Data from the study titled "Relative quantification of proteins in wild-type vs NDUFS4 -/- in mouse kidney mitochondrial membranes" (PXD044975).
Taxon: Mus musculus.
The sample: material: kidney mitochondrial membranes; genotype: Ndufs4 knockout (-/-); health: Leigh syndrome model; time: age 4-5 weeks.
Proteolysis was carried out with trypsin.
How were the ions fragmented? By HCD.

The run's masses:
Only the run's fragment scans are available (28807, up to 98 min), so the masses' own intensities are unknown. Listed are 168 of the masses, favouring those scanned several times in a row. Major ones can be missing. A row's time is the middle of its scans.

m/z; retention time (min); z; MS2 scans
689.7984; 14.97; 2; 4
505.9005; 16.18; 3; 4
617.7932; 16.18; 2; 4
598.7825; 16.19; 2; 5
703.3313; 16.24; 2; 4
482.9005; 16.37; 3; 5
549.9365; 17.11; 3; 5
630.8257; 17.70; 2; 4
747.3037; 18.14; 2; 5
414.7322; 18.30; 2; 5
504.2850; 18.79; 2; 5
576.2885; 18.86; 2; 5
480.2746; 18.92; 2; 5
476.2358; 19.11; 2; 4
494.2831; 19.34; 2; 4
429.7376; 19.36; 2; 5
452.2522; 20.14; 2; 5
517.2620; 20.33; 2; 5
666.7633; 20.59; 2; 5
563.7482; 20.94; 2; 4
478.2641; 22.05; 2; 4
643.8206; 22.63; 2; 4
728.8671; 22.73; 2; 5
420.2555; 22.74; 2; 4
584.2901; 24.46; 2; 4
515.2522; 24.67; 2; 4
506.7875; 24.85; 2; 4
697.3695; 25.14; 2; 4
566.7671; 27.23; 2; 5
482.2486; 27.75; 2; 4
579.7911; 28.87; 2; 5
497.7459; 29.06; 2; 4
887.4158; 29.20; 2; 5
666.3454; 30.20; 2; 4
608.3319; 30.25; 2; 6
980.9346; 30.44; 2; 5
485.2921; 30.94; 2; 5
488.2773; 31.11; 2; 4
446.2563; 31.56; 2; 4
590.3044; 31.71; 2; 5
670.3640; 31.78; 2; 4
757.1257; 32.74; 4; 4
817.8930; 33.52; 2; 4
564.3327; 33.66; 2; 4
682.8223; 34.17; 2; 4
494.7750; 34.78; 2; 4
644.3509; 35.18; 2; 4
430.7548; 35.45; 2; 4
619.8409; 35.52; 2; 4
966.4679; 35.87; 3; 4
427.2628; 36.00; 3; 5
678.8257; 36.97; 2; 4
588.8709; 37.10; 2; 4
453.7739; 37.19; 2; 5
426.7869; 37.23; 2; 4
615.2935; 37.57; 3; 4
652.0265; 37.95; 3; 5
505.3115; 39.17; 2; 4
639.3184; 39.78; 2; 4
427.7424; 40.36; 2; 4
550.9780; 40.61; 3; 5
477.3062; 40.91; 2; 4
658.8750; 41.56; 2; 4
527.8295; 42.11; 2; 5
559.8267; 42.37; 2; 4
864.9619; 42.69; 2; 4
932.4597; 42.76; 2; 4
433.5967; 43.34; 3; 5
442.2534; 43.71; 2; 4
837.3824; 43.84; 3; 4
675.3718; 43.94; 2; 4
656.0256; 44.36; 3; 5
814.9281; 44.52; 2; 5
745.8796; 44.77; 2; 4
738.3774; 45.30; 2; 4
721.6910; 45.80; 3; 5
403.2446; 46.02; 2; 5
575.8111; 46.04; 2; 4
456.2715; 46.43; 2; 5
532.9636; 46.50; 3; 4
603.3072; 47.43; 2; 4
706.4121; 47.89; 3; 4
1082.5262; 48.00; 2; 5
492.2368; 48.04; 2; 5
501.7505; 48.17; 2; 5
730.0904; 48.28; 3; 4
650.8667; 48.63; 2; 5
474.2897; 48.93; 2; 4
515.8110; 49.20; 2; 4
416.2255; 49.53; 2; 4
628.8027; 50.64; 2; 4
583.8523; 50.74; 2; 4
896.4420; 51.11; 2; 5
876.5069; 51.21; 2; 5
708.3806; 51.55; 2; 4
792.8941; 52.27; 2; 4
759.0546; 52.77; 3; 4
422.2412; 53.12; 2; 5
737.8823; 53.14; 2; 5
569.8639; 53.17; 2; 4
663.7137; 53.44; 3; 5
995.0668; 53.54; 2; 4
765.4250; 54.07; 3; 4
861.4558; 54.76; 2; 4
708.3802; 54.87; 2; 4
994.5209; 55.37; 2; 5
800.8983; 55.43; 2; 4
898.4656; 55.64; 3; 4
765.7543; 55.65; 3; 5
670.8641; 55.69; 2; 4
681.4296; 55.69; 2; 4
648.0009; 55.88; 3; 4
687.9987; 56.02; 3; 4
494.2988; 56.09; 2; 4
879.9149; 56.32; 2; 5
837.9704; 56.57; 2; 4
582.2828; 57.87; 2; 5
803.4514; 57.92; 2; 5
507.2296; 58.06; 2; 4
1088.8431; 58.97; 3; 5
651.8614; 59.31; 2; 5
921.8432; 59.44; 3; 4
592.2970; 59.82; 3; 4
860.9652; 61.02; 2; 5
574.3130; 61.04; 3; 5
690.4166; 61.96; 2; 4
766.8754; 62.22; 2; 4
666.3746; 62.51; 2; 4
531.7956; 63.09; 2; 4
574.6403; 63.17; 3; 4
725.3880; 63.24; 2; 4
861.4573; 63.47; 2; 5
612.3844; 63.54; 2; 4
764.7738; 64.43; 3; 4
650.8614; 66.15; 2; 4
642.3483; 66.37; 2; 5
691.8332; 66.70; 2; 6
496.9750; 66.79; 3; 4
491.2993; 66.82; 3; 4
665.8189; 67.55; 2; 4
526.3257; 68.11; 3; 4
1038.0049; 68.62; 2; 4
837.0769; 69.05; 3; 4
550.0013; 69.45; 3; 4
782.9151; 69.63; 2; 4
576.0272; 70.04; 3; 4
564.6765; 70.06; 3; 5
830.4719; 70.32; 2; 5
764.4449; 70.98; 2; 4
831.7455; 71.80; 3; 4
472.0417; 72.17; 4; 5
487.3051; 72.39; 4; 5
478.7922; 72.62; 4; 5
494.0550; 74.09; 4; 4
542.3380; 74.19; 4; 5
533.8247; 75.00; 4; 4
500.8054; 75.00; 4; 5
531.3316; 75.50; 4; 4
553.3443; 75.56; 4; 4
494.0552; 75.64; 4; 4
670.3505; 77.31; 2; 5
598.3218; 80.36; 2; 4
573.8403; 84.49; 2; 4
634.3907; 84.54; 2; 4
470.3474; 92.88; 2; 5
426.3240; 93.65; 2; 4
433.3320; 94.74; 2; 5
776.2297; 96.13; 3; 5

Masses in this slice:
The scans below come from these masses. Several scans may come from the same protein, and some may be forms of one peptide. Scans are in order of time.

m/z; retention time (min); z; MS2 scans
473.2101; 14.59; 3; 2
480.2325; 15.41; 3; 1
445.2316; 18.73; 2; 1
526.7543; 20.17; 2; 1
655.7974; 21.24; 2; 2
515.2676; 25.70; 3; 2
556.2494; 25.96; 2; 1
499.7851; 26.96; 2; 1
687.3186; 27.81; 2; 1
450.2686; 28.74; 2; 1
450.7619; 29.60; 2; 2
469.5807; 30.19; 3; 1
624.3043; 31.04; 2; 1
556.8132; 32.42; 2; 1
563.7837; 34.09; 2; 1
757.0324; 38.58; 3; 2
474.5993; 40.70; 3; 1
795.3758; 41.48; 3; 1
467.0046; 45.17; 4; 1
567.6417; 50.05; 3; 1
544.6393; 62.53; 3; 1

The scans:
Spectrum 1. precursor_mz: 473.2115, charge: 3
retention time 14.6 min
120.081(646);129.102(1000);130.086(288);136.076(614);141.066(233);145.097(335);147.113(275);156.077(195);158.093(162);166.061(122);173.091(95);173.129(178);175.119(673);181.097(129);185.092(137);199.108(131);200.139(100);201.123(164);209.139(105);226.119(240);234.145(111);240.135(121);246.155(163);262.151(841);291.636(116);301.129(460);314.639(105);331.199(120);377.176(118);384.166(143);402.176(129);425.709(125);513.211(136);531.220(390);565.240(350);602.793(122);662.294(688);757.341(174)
Candidates:
* YHTEPQPGMDSR (99%)
Protein: Choline dehydrogenase, mitochondrial (Chdh, Q8BJ64)
Assigned peaks: imm Y at 136.076; y1-NH3 at 158.093; y1 at 175.119; int PQ at 226.119; y2 at 262.151; b2 at 301.129; b5++ at 314.639; y3 at 377.176; b3-H2O at 384.166; b3 at 402.176; b4-H2O at 513.211; b4 at 531.220; y5 at 565.240; y6 at 662.294

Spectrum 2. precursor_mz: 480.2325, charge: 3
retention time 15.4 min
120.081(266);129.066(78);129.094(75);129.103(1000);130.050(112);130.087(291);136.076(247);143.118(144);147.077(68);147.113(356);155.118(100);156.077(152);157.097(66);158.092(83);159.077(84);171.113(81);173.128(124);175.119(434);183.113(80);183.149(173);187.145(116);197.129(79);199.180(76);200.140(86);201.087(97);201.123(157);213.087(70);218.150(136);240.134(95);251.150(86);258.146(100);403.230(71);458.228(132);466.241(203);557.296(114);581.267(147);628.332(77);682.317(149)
Candidates:
* KEEAVAETDQYR (99%)
Protein: V-type proton ATPase subunit G 3 (Atp6v1g3, Q8BMC1)
Assigned peaks: imm Y at 136.076; y1-NH3 at 158.092; y1 at 175.119; b2-H2O at 240.134; b2 at 258.146; b4 at 458.228; y3 at 466.241; b5 at 557.296; y4 at 581.267; b6 at 628.332; y5 at 682.317

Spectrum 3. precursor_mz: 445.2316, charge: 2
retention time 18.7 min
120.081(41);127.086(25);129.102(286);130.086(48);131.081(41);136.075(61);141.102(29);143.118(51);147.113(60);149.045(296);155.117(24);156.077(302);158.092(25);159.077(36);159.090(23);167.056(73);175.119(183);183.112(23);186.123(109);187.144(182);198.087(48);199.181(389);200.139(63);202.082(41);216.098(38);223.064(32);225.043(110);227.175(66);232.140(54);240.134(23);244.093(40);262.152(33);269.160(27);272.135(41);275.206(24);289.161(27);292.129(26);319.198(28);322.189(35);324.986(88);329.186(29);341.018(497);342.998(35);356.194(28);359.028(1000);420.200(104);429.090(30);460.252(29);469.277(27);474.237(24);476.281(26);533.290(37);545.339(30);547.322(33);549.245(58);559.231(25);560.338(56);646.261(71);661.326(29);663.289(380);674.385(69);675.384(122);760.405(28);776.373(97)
Candidates:
* LLNEMNR (99%)
Protein: Dipeptidase 1 (Dpep1, P31428)
Assigned peaks: y1-NH3 at 158.092; y1 at 175.119; a2 at 199.181; b2 at 227.175; y2-NH3 at 272.135; y2 at 289.161; y3 at 420.200; y4 at 549.245; y5-NH3 at 646.261; y5 at 663.289; y6 at 776.373

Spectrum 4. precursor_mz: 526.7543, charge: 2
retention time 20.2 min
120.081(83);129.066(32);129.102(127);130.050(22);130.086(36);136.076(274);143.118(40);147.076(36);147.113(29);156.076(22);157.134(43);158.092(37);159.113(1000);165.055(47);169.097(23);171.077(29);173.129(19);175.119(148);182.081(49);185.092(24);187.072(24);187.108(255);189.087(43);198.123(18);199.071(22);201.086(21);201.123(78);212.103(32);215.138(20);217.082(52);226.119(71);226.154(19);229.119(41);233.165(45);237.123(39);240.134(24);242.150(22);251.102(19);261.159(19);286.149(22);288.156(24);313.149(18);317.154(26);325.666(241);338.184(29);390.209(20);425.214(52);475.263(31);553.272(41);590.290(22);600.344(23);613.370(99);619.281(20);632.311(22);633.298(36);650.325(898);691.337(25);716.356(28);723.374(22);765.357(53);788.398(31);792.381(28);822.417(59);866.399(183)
Candidates:
* SVTDPQSYR (99%)
Protein: Mitochondrial 2-oxodicarboxylate carrier (Slc25a21, Q8BZ09)
Assigned peaks: imm Y at 136.076; y1-NH3 at 158.092; a2 at 159.113; b2-H2O at 169.097; int VT-CO at 173.129; y1 at 175.119; b2 at 187.108; int TD-CO at 189.087; int PQ-CO at 198.123; int TD-H2O at 199.071; int VT at 201.123; int TD at 217.082; int PQ at 226.119; int SY at 251.102; b3 at 288.156; int PQS at 313.149; y5-NH3++ at 317.154; y5++ at 325.666; y2 at 338.184; y3 at 425.214; y4 at 553.272; y5-H2O at 632.311; y5-NH3 at 633.298; y5 at 650.325; y6 at 765.357; y7 at 866.399

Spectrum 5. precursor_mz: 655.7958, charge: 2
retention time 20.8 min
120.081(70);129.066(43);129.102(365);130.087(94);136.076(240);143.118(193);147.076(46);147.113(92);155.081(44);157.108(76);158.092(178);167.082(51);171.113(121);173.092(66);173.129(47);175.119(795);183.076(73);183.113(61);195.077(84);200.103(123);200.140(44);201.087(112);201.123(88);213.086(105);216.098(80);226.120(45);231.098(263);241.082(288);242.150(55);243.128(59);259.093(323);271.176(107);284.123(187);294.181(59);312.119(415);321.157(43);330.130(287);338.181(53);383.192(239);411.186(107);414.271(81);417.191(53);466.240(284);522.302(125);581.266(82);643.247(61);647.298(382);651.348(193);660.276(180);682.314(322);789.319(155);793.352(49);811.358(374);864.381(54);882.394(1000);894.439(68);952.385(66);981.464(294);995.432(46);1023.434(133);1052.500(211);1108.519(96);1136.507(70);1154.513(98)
Relative to scan 2, this peptide measures about 128.10 Da lighter. The peaks in common include that scan's y1, y3, y4 and y5. Shifted by that mass: scan 2's b4 to 330.130 (b3 here).
Candidates:
* EEAVAETDQYR (99%)
Protein: V-type proton ATPase subunit G 3 (Atp6v1g3, Q8BMC1)
Assigned peaks: imm Y at 136.076; int AV-CO at 143.118; y1-H2O at 157.108; y1-NH3 at 158.092; int AV at 171.113; int EA-CO at 173.092; y1 at 175.119; int EA-H2O at 183.076; int EA at 201.087; a2 at 231.098; b2-H2O at 241.082; int AVA at 242.150; b2 at 259.093; b3-H2O at 312.119; y2-NH3 at 321.157; b3 at 330.130; y2 at 338.181; b4-H2O at 411.186; y3 at 466.240; y4 at 581.266; y5 at 682.314; y6-H2O at 793.352; y6 at 811.358; y7-H2O at 864.381; y7 at 882.394; y8 at 981.464; y9 at 1052.500

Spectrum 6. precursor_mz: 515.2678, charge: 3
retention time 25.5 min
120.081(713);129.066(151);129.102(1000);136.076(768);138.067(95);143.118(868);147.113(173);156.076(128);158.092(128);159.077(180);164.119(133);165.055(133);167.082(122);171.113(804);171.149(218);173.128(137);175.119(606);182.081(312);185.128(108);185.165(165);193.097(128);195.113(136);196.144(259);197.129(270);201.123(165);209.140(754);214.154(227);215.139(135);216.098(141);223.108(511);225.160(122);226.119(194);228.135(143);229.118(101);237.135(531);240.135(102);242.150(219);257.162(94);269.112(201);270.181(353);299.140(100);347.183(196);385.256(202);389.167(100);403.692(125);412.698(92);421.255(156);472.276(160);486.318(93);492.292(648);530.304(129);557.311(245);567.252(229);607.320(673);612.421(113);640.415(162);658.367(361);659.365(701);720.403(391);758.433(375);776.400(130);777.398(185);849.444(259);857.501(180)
Candidates:
* HVQSDKEIDAFVR (99%)
Protein: Choline dehydrogenase, mitochondrial (Chdh, Q8BJ64)
Assigned peaks: imm F at 120.081; y1-NH3 at 158.092; y1 at 175.119; a2 at 209.140; b2 at 237.135; y2-NH3 at 257.162; b3-H2O at 347.183; b7-H2O++ at 403.692; b7++ at 412.698; y3 at 421.255; y4 at 492.292; b5 at 567.252; y5 at 607.320; y6 at 720.403; y7 at 849.444

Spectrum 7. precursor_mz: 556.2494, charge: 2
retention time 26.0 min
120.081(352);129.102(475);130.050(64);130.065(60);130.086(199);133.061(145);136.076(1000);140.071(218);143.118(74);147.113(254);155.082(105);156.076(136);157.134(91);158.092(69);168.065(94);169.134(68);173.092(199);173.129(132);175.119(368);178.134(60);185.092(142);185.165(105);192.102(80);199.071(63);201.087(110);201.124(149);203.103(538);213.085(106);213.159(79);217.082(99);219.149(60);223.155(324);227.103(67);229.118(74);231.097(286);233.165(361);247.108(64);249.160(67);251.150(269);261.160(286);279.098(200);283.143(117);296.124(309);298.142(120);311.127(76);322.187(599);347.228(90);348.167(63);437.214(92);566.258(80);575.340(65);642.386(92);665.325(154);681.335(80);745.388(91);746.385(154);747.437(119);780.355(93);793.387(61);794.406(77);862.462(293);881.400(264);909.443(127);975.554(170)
Candidates:
* TETDVEDFR (99%)
Protein: Choline dehydrogenase, mitochondrial (Chdh, Q8BJ64)
Assigned peaks: imm F at 120.081; y1-NH3 at 158.092; y1 at 175.119; a2 at 203.103; b2-H2O at 213.085; b2 at 231.097; y2 at 322.187; y3 at 437.214; y4 at 566.258; y5 at 665.325; y6 at 780.355; y7 at 881.400

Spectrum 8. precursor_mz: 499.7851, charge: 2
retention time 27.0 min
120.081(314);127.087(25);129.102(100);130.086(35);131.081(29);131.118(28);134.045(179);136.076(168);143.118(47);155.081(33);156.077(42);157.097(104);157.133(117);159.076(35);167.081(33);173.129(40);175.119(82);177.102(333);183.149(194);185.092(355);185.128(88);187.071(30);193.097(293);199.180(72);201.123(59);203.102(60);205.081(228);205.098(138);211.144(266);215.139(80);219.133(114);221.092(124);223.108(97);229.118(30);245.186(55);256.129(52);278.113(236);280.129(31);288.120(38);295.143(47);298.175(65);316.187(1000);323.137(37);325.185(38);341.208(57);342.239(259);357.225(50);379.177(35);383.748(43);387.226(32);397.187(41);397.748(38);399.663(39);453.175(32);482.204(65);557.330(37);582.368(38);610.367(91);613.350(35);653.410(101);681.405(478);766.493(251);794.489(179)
Candidates:
* SLRPGVAIAD (99%)
Protein: Homogentisate 1,2-dioxygenase (Hgd, O09173)
Assigned peaks: y1 at 134.045; a2 at 173.129; y2-H2O at 187.071; b2 at 201.123; y2 at 205.081; b7++ at 341.208; b3 at 357.225; b8++ at 397.748; b6 at 610.367; a7 at 653.410; b7 at 681.405; a8 at 766.493; b8 at 794.489

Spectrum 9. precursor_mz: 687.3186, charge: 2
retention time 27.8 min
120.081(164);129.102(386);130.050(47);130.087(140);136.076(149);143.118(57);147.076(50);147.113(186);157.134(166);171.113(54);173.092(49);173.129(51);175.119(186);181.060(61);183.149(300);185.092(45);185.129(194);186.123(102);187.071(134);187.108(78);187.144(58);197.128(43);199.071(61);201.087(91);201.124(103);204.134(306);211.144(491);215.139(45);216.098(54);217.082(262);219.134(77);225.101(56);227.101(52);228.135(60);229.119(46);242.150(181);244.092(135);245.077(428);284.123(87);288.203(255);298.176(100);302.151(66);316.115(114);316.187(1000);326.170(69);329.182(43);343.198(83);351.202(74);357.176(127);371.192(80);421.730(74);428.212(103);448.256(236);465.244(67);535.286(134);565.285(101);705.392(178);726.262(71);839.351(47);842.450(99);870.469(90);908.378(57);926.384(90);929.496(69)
Candidates:
* DEAESHGLSPFGK (99%)
Protein: Dipeptidase 1 (Dpep1, P31428)
Assigned peaks: imm F at 120.081; y1-H2O at 129.102; y1-NH3 at 130.087; y1 at 147.113; y2-H2O at 186.123; y2-NH3 at 187.108; y2 at 204.134; a2 at 217.082; b2 at 245.077; int LSP at 298.176; int PFG at 302.151; b3 at 316.115; y3 at 351.202; y8++ at 421.730; y4 at 448.256; y9++ at 465.244; y5 at 535.286; y11++ at 565.285; y7 at 705.392; b7 at 726.262; b8 at 839.351; y8 at 842.450; b9-H2O at 908.378; b9 at 926.384

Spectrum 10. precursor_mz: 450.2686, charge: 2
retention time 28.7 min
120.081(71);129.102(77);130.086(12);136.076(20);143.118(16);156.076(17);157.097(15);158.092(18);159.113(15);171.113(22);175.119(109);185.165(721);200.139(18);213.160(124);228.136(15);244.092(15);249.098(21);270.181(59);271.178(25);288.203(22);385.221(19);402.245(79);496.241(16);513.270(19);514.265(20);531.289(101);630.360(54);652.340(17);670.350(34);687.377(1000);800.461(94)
Candidates:
* VIGVENLR (99%)
Protein: Choline dehydrogenase, mitochondrial (Chdh, Q8BJ64)
Assigned peaks: int GV-CO at 129.102; int IG-CO at 143.118; int GV at 157.097; y1-NH3 at 158.092; int IG at 171.113; y1 at 175.119; a2 at 185.165; int NL-CO at 200.139; b2 at 213.160; int NL at 228.136; int EN at 244.092; b3 at 270.181; y2-NH3 at 271.178; y2 at 288.203; y3-NH3 at 385.221; y3 at 402.245; y4-NH3 at 514.265; y4 at 531.289; y5 at 630.360; y6-NH3 at 670.350; y6 at 687.377; y7 at 800.461

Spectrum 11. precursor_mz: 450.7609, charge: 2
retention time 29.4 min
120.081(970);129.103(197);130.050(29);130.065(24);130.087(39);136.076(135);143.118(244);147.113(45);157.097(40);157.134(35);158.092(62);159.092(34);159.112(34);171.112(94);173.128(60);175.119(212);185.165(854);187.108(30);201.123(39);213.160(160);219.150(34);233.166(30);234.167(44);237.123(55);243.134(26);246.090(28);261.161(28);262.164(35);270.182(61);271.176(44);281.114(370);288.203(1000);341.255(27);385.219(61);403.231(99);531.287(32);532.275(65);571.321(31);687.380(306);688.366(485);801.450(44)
Against scan 10, the neutral mass is about 0.98 Da heavier. Recurring here: scan 10's b2, b3, y1 and y2. Moved by the same mass: scan 10's y3 to 403.231, y4 to 532.275, y6 to 688.366, y7 to 801.450.
Candidates:
* VIGVEN(+0.98)LR (99%)
Protein: Choline dehydrogenase, mitochondrial (Chdh, Q8BJ64)
Assigned peaks: int GV-CO at 129.103; int IG-CO at 143.118; int GV at 157.097; y1-NH3 at 158.092; int IG at 171.112; y1 at 175.119; a2 at 185.165; b2 at 213.160; b3 at 270.182; y2-NH3 at 271.176; y2 at 288.203; y3-H2O at 385.219; y3 at 403.231; y4 at 532.275; y6 at 688.366; y7 at 801.450

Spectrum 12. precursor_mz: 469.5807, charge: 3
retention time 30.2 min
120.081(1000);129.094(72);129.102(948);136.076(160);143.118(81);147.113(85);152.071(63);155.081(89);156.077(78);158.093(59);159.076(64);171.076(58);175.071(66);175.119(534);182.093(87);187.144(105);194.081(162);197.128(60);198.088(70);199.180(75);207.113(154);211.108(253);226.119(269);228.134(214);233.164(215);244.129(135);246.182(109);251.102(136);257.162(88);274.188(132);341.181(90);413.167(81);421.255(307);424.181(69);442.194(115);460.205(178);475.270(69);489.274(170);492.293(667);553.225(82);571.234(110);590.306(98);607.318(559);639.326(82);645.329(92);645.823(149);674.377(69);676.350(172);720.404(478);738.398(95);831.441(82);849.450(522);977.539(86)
Compared with scan 6, the neutral mass is about 137.06 Da lighter. Shared peaks include that scan's y1, y3, y4, y5, y6 and y7.
Candidates:
* VQSDKEIDAFVR (99%)
Protein: Choline dehydrogenase, mitochondrial (Chdh, Q8BJ64)
Assigned peaks: imm F at 120.081; y1-NH3 at 158.093; y1 at 175.119; b2-NH3 at 211.108; b2 at 228.134; int DK at 244.129; y2-NH3 at 257.162; y2 at 274.188; b4-NH3 at 413.167; y3 at 421.255; int SDKE at 460.205; y4-NH3 at 475.270; y8++ at 489.274; y4 at 492.293; y10++ at 590.306; y5 at 607.318; y11-H2O++ at 645.329; y11-NH3++ at 645.823; y6 at 720.404; y7-H2O at 831.441; y7 at 849.450; y8 at 977.539

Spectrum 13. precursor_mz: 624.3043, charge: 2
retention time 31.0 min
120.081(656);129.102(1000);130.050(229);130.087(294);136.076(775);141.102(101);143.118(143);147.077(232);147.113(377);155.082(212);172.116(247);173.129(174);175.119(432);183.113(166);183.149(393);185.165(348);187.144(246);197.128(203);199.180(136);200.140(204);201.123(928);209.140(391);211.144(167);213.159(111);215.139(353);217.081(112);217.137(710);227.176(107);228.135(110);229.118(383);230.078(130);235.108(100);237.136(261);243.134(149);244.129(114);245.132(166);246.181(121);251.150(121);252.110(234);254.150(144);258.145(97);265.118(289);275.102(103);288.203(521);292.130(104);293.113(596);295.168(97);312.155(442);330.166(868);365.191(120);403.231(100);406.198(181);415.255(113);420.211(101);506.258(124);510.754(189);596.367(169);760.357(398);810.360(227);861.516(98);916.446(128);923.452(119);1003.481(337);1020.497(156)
Candidates:
* MLSGVGNADDLR (99%)
Protein: Choline dehydrogenase, mitochondrial (Chdh, Q8BJ64)
Assigned peaks: y1 at 175.119; a2 at 217.137; b2 at 245.132; y2 at 288.203; y3 at 403.231; y7 at 760.357; y9 at 916.446; y10 at 1003.481

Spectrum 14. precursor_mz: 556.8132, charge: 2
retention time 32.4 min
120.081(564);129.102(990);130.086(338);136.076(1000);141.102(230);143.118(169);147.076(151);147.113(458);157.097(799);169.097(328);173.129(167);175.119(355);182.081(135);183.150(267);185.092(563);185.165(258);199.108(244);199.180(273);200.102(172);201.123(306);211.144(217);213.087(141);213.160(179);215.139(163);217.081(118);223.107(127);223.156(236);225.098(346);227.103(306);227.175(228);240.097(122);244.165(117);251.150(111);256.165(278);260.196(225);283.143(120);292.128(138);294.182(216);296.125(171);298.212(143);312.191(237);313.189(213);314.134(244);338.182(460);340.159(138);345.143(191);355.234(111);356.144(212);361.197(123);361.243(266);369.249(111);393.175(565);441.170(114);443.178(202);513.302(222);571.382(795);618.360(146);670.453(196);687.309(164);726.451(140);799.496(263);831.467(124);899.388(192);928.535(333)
Candidates:
* SPEEVPITLK (99%)
Protein: Dipeptidase 1 (Dpep1, P31428)
Assigned peaks: y1-H2O at 129.102; y1-NH3 at 130.086; y1 at 147.113; a2 at 157.097; b2 at 185.092; y2 at 260.196; int PIT-H2O at 294.182; b3-H2O at 296.125; int PIT at 312.191; b3 at 314.134; int PEE at 356.144; y3 at 361.243; b4 at 443.178; y9++ at 513.302; y5 at 571.382; y6 at 670.453; y7 at 799.496; y8 at 928.535

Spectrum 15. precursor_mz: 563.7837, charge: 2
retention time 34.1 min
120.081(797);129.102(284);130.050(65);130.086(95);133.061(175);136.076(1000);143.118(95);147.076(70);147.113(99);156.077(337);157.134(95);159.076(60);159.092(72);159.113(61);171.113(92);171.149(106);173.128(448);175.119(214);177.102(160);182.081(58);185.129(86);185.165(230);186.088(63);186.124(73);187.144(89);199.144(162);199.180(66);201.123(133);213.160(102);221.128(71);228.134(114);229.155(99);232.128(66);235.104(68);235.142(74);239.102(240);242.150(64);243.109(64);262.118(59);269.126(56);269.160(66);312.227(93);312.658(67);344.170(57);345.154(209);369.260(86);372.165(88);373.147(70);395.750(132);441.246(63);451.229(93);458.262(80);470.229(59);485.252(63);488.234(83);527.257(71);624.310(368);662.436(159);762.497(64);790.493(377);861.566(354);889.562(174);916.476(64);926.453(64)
Candidates:
* QGGFLPGGGSLH (99%)
Protein: Homogentisate 1,2-dioxygenase (Hgd, O09173)
Assigned peaks: imm F at 120.081; y1 at 156.077; b2 at 186.088; b3 at 243.109; int GGF at 262.118; int PGGG at 269.126; y2 at 269.160; y7++ at 312.658; b4-H2O at 372.165; b4-NH3 at 373.147; b5-H2O at 485.252; y6 at 527.257; y7 at 624.310

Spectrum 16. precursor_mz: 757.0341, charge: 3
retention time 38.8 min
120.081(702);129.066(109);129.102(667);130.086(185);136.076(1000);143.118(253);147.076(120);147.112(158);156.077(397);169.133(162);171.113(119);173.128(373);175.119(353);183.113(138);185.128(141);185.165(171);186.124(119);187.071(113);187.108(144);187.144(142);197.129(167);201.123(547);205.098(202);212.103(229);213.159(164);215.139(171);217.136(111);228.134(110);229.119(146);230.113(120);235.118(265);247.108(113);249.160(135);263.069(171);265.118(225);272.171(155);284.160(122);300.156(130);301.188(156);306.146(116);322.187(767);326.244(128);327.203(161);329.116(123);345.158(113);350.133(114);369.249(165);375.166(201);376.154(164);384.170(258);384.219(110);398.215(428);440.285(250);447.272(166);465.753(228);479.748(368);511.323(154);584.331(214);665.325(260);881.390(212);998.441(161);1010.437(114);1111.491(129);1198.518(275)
Against scan 7, the neutral mass is about 1157.60 Da heavier. The peaks in common include that scan's y1, y2, y5 and y7.
Candidates:
* HPVIHPNYLSTETDVEDFR (99%)
Protein: Choline dehydrogenase, mitochondrial (Chdh, Q8BJ64)
Assigned peaks: imm F at 120.081; imm Y at 136.076; y1 at 175.119; b2 at 235.118; y2 at 322.187; int PNY at 375.166; b7++ at 398.215; b4 at 447.272; b8++ at 479.748; b5 at 584.331; y5 at 665.325; y7 at 881.390; y8 at 1010.437; y9 at 1111.491; y10 at 1198.518

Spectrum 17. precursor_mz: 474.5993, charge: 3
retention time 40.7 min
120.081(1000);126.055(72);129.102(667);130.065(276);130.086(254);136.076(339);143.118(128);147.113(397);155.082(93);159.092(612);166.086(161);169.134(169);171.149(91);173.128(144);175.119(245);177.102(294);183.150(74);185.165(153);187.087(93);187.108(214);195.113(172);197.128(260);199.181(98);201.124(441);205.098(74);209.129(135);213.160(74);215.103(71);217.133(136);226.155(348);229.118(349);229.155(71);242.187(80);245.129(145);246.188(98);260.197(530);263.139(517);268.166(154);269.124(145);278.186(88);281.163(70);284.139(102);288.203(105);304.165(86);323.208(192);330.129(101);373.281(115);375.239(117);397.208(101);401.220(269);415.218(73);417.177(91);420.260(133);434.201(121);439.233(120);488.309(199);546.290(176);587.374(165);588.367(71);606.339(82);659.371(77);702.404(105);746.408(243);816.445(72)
Candidates:
* KPPPWNDVDILK (99%)
Protein: NADH dehydrogenase [ubiquinone] iron-sulfur protein 2, mitochondrial (Ndufs2, Q91WD5)
Assigned peaks: y1-H2O at 129.102; y1-NH3 at 130.086; y1 at 147.113; imm W at 159.092; b2-NH3 at 209.129; b2 at 226.155; y2-H2O at 242.187; y2 at 260.197; b3 at 323.208; int DVD at 330.129; y3 at 373.281; b4 at 420.260; y4 at 488.309; y5 at 587.374; b5 at 606.339; y6 at 702.404; y7 at 816.445

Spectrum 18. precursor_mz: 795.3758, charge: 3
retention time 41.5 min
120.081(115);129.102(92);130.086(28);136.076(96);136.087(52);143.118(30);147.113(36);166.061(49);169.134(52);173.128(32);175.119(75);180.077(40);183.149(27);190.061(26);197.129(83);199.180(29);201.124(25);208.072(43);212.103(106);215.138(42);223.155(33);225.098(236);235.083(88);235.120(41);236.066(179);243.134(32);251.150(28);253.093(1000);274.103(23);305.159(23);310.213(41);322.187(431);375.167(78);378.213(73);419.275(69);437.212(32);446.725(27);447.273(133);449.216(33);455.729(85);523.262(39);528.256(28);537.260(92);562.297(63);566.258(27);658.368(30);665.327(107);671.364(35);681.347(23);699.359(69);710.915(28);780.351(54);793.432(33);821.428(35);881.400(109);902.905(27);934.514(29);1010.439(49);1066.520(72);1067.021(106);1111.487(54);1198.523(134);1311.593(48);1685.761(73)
Compared with scan 16, this peptide measures about 115.03 Da heavier. Shared peaks include that scan's y1, y2, y5, y7, y8, y9 and y10. Moved by the same mass, divided by the ion's charge: scan 16's b4 to 562.297 (b5 here), b5 to 699.359 (b6 here), b7++ to 455.729 (b8++ here), b8++ to 537.260 (b9++ here).
Candidates:
* DHPVIHPNYLSTETDVEDFR (99%)
Protein: Choline dehydrogenase, mitochondrial (Chdh, Q8BJ64)
Assigned peaks: imm F at 120.081; imm Y at 136.076; int PV-CO at 169.134; int LS-CO at 173.128; y1 at 175.119; int PV at 197.129; int LS at 201.124; int PN at 212.103; int IH-CO at 223.155; a2 at 225.098; b2-H2O at 235.083; int HP at 235.120; int IH at 251.150; b2 at 253.093; y2-NH3 at 305.159; int PVI at 310.213; y2 at 322.187; int PNY at 375.167; y3 at 437.212; b8-H2O++ at 446.725; int HPVI at 447.273; b4 at 449.216; b8++ at 455.729; b9-H2O++ at 528.256; b9++ at 537.260; b5 at 562.297; y4 at 566.258; int PVIHPN at 658.368; y5 at 665.327; a6 at 671.364; b6-H2O at 681.347; b6 at 699.359; y6 at 780.351; y7 at 881.400; y15-H2O++ at 902.905; y8 at 1010.439; y18++ at 1066.520; y18++ M+1 at 1067.021; y9 at 1111.487; y10 at 1198.523; y11 at 1311.593; y14 at 1685.761

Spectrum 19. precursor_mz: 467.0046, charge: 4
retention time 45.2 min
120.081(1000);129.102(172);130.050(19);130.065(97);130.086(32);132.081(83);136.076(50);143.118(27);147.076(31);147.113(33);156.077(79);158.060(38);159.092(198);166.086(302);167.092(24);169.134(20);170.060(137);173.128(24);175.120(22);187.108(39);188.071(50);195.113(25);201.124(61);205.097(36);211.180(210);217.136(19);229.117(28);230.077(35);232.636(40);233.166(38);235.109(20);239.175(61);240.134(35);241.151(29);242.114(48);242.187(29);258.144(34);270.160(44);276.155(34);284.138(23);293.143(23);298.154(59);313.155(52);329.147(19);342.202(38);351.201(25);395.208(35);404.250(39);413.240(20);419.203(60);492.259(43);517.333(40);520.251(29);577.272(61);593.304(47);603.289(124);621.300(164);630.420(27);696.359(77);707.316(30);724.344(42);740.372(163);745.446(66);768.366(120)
Candidates:
* WKPPPWNDVDILKEK (90%)
Protein: NADH dehydrogenase [ubiquinone] iron-sulfur protein 2, mitochondrial (Ndufs2, Q91WD5)
Assigned peaks: y1-H2O at 129.102; y1-NH3 at 130.086; y1 at 147.113; imm W at 159.092; y2-H2O at 258.144; y2 at 276.155; b2-NH3 at 298.154; b3-NH3 at 395.208; y3 at 404.250; b4-NH3 at 492.259; y4 at 517.333; y5 at 630.420; y6 at 745.446

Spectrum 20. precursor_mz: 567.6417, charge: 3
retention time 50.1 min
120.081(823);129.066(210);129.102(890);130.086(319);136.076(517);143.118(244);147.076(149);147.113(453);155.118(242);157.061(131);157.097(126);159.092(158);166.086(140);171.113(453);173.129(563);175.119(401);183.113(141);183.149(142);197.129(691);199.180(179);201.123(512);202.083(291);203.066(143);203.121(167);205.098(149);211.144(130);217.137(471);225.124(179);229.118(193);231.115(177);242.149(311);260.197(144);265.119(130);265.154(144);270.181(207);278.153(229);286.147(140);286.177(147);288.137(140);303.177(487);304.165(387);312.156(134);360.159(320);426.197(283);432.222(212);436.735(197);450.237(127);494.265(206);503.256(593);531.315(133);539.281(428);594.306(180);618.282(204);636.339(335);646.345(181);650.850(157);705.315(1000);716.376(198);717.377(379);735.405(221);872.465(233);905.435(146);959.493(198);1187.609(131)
Candidates:
* LGVMIDLSHVSVATMK (99%)
Protein: Dipeptidase 1 (Dpep1, P31428)
Assigned peaks: y1-H2O at 129.102; y1-NH3 at 130.086; a2 at 143.118; y1 at 147.113; b2 at 171.113; b3 at 270.181; y2 at 278.153; int VSV at 286.177; int GVM at 288.137; int MID at 360.159; y4-H2O at 432.222; y8++ at 436.735; y4 at 450.237; y11++ at 594.306; y6 at 636.339; y12++ at 650.850; y13++ at 716.376; y7 at 735.405; y8 at 872.465; y9 at 959.493; y11 at 1187.609

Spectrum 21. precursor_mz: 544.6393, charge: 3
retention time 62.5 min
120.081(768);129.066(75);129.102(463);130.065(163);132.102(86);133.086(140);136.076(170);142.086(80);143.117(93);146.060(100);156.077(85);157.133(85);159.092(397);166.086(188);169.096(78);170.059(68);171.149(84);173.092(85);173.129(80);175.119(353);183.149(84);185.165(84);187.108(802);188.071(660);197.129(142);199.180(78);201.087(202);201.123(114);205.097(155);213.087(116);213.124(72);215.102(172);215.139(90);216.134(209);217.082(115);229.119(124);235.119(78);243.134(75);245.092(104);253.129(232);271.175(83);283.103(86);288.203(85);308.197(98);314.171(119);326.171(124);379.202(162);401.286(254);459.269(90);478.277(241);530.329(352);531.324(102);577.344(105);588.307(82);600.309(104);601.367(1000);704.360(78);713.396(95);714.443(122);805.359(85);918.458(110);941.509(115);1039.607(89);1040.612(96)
Candidates:
* DVSKYPDLIAELLR (99%)
Protein: Dipeptidase 1 (Dpep1, P31428)
Assigned peaks: imm Y at 136.076; y1 at 175.119; a2 at 187.108; b2 at 215.102; y2-NH3 at 271.175; y2 at 288.203; int IAE at 314.171; int PDL at 326.171; y3 at 401.286; y4 at 530.329; y5 at 601.367; y6 at 714.443; b7 at 805.359; b8 at 918.458; y9 at 1039.607; y9 M+1 at 1040.612

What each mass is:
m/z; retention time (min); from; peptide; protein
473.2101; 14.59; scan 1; YHTEPQPGMDSR; Chdh
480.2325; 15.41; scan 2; KEEAVAETDQYR; Atp6v1g3
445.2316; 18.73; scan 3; LLNEMNR; Dpep1
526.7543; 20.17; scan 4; SVTDPQSYR; Slc25a21
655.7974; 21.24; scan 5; EEAVAETDQYR; Atp6v1g3
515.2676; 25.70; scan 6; HVQSDKEIDAFVR; Chdh
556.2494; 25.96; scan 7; TETDVEDFR; Chdh
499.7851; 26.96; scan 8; SLRPGVAIAD; Hgd
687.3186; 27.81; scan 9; DEAESHGLSPFGK; Dpep1
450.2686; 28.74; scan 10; VIGVENLR; Chdh
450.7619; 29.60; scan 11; VIGVEN(+0.98)LR; Chdh
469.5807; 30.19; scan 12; VQSDKEIDAFVR; Chdh
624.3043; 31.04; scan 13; MLSGVGNADDLR; Chdh
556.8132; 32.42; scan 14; SPEEVPITLK; Dpep1
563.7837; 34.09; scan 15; QGGFLPGGGSLH; Hgd
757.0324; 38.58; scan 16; HPVIHPNYLSTETDVEDFR; Chdh
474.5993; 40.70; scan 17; KPPPWNDVDILK; Ndufs2
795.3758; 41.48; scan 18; DHPVIHPNYLSTETDVEDFR; Chdh
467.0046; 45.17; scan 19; WKPPPWNDVDILKEK; Ndufs2
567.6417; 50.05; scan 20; LGVMIDLSHVSVATMK; Dpep1
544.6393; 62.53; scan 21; DVSKYPDLIAELLR; Dpep1

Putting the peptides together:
- Scans 1, 6, 7, 10, 11, 12, 13, 16 and 18: 8 peptides of Choline dehydrogenase, mitochondrial (Chdh, Q8BJ64). These scans cover residues 109-120, 308-319, 446-465, 493-505 and 536-543 of its 596 residues.
- Scans 2 and 5: 2 peptides of V-type proton ATPase subunit G 3 (Atp6v1g3, Q8BMC1). These scans cover residues 37-48 of its 118 residues.
- Scans 3, 9, 14, 20 and 21: 5 peptides of Dipeptidase 1 (Dpep1, P31428). These scans cover residues 185-197, 199-221, 317-330 and 362-371 of its 410 residues.
- Scans 8 and 15: 2 peptides of Homogentisate 1,2-dioxygenase (Hgd, O09173). These scans cover residues 305-314 and 354-365 of its 445 residues.
- Scans 17 and 19: 2 peptides of NADH dehydrogenase [ubiquinone] iron-sulfur protein 2, mitochondrial (Ndufs2, Q91WD5). These scans cover residues 61-75 of its 463 residues.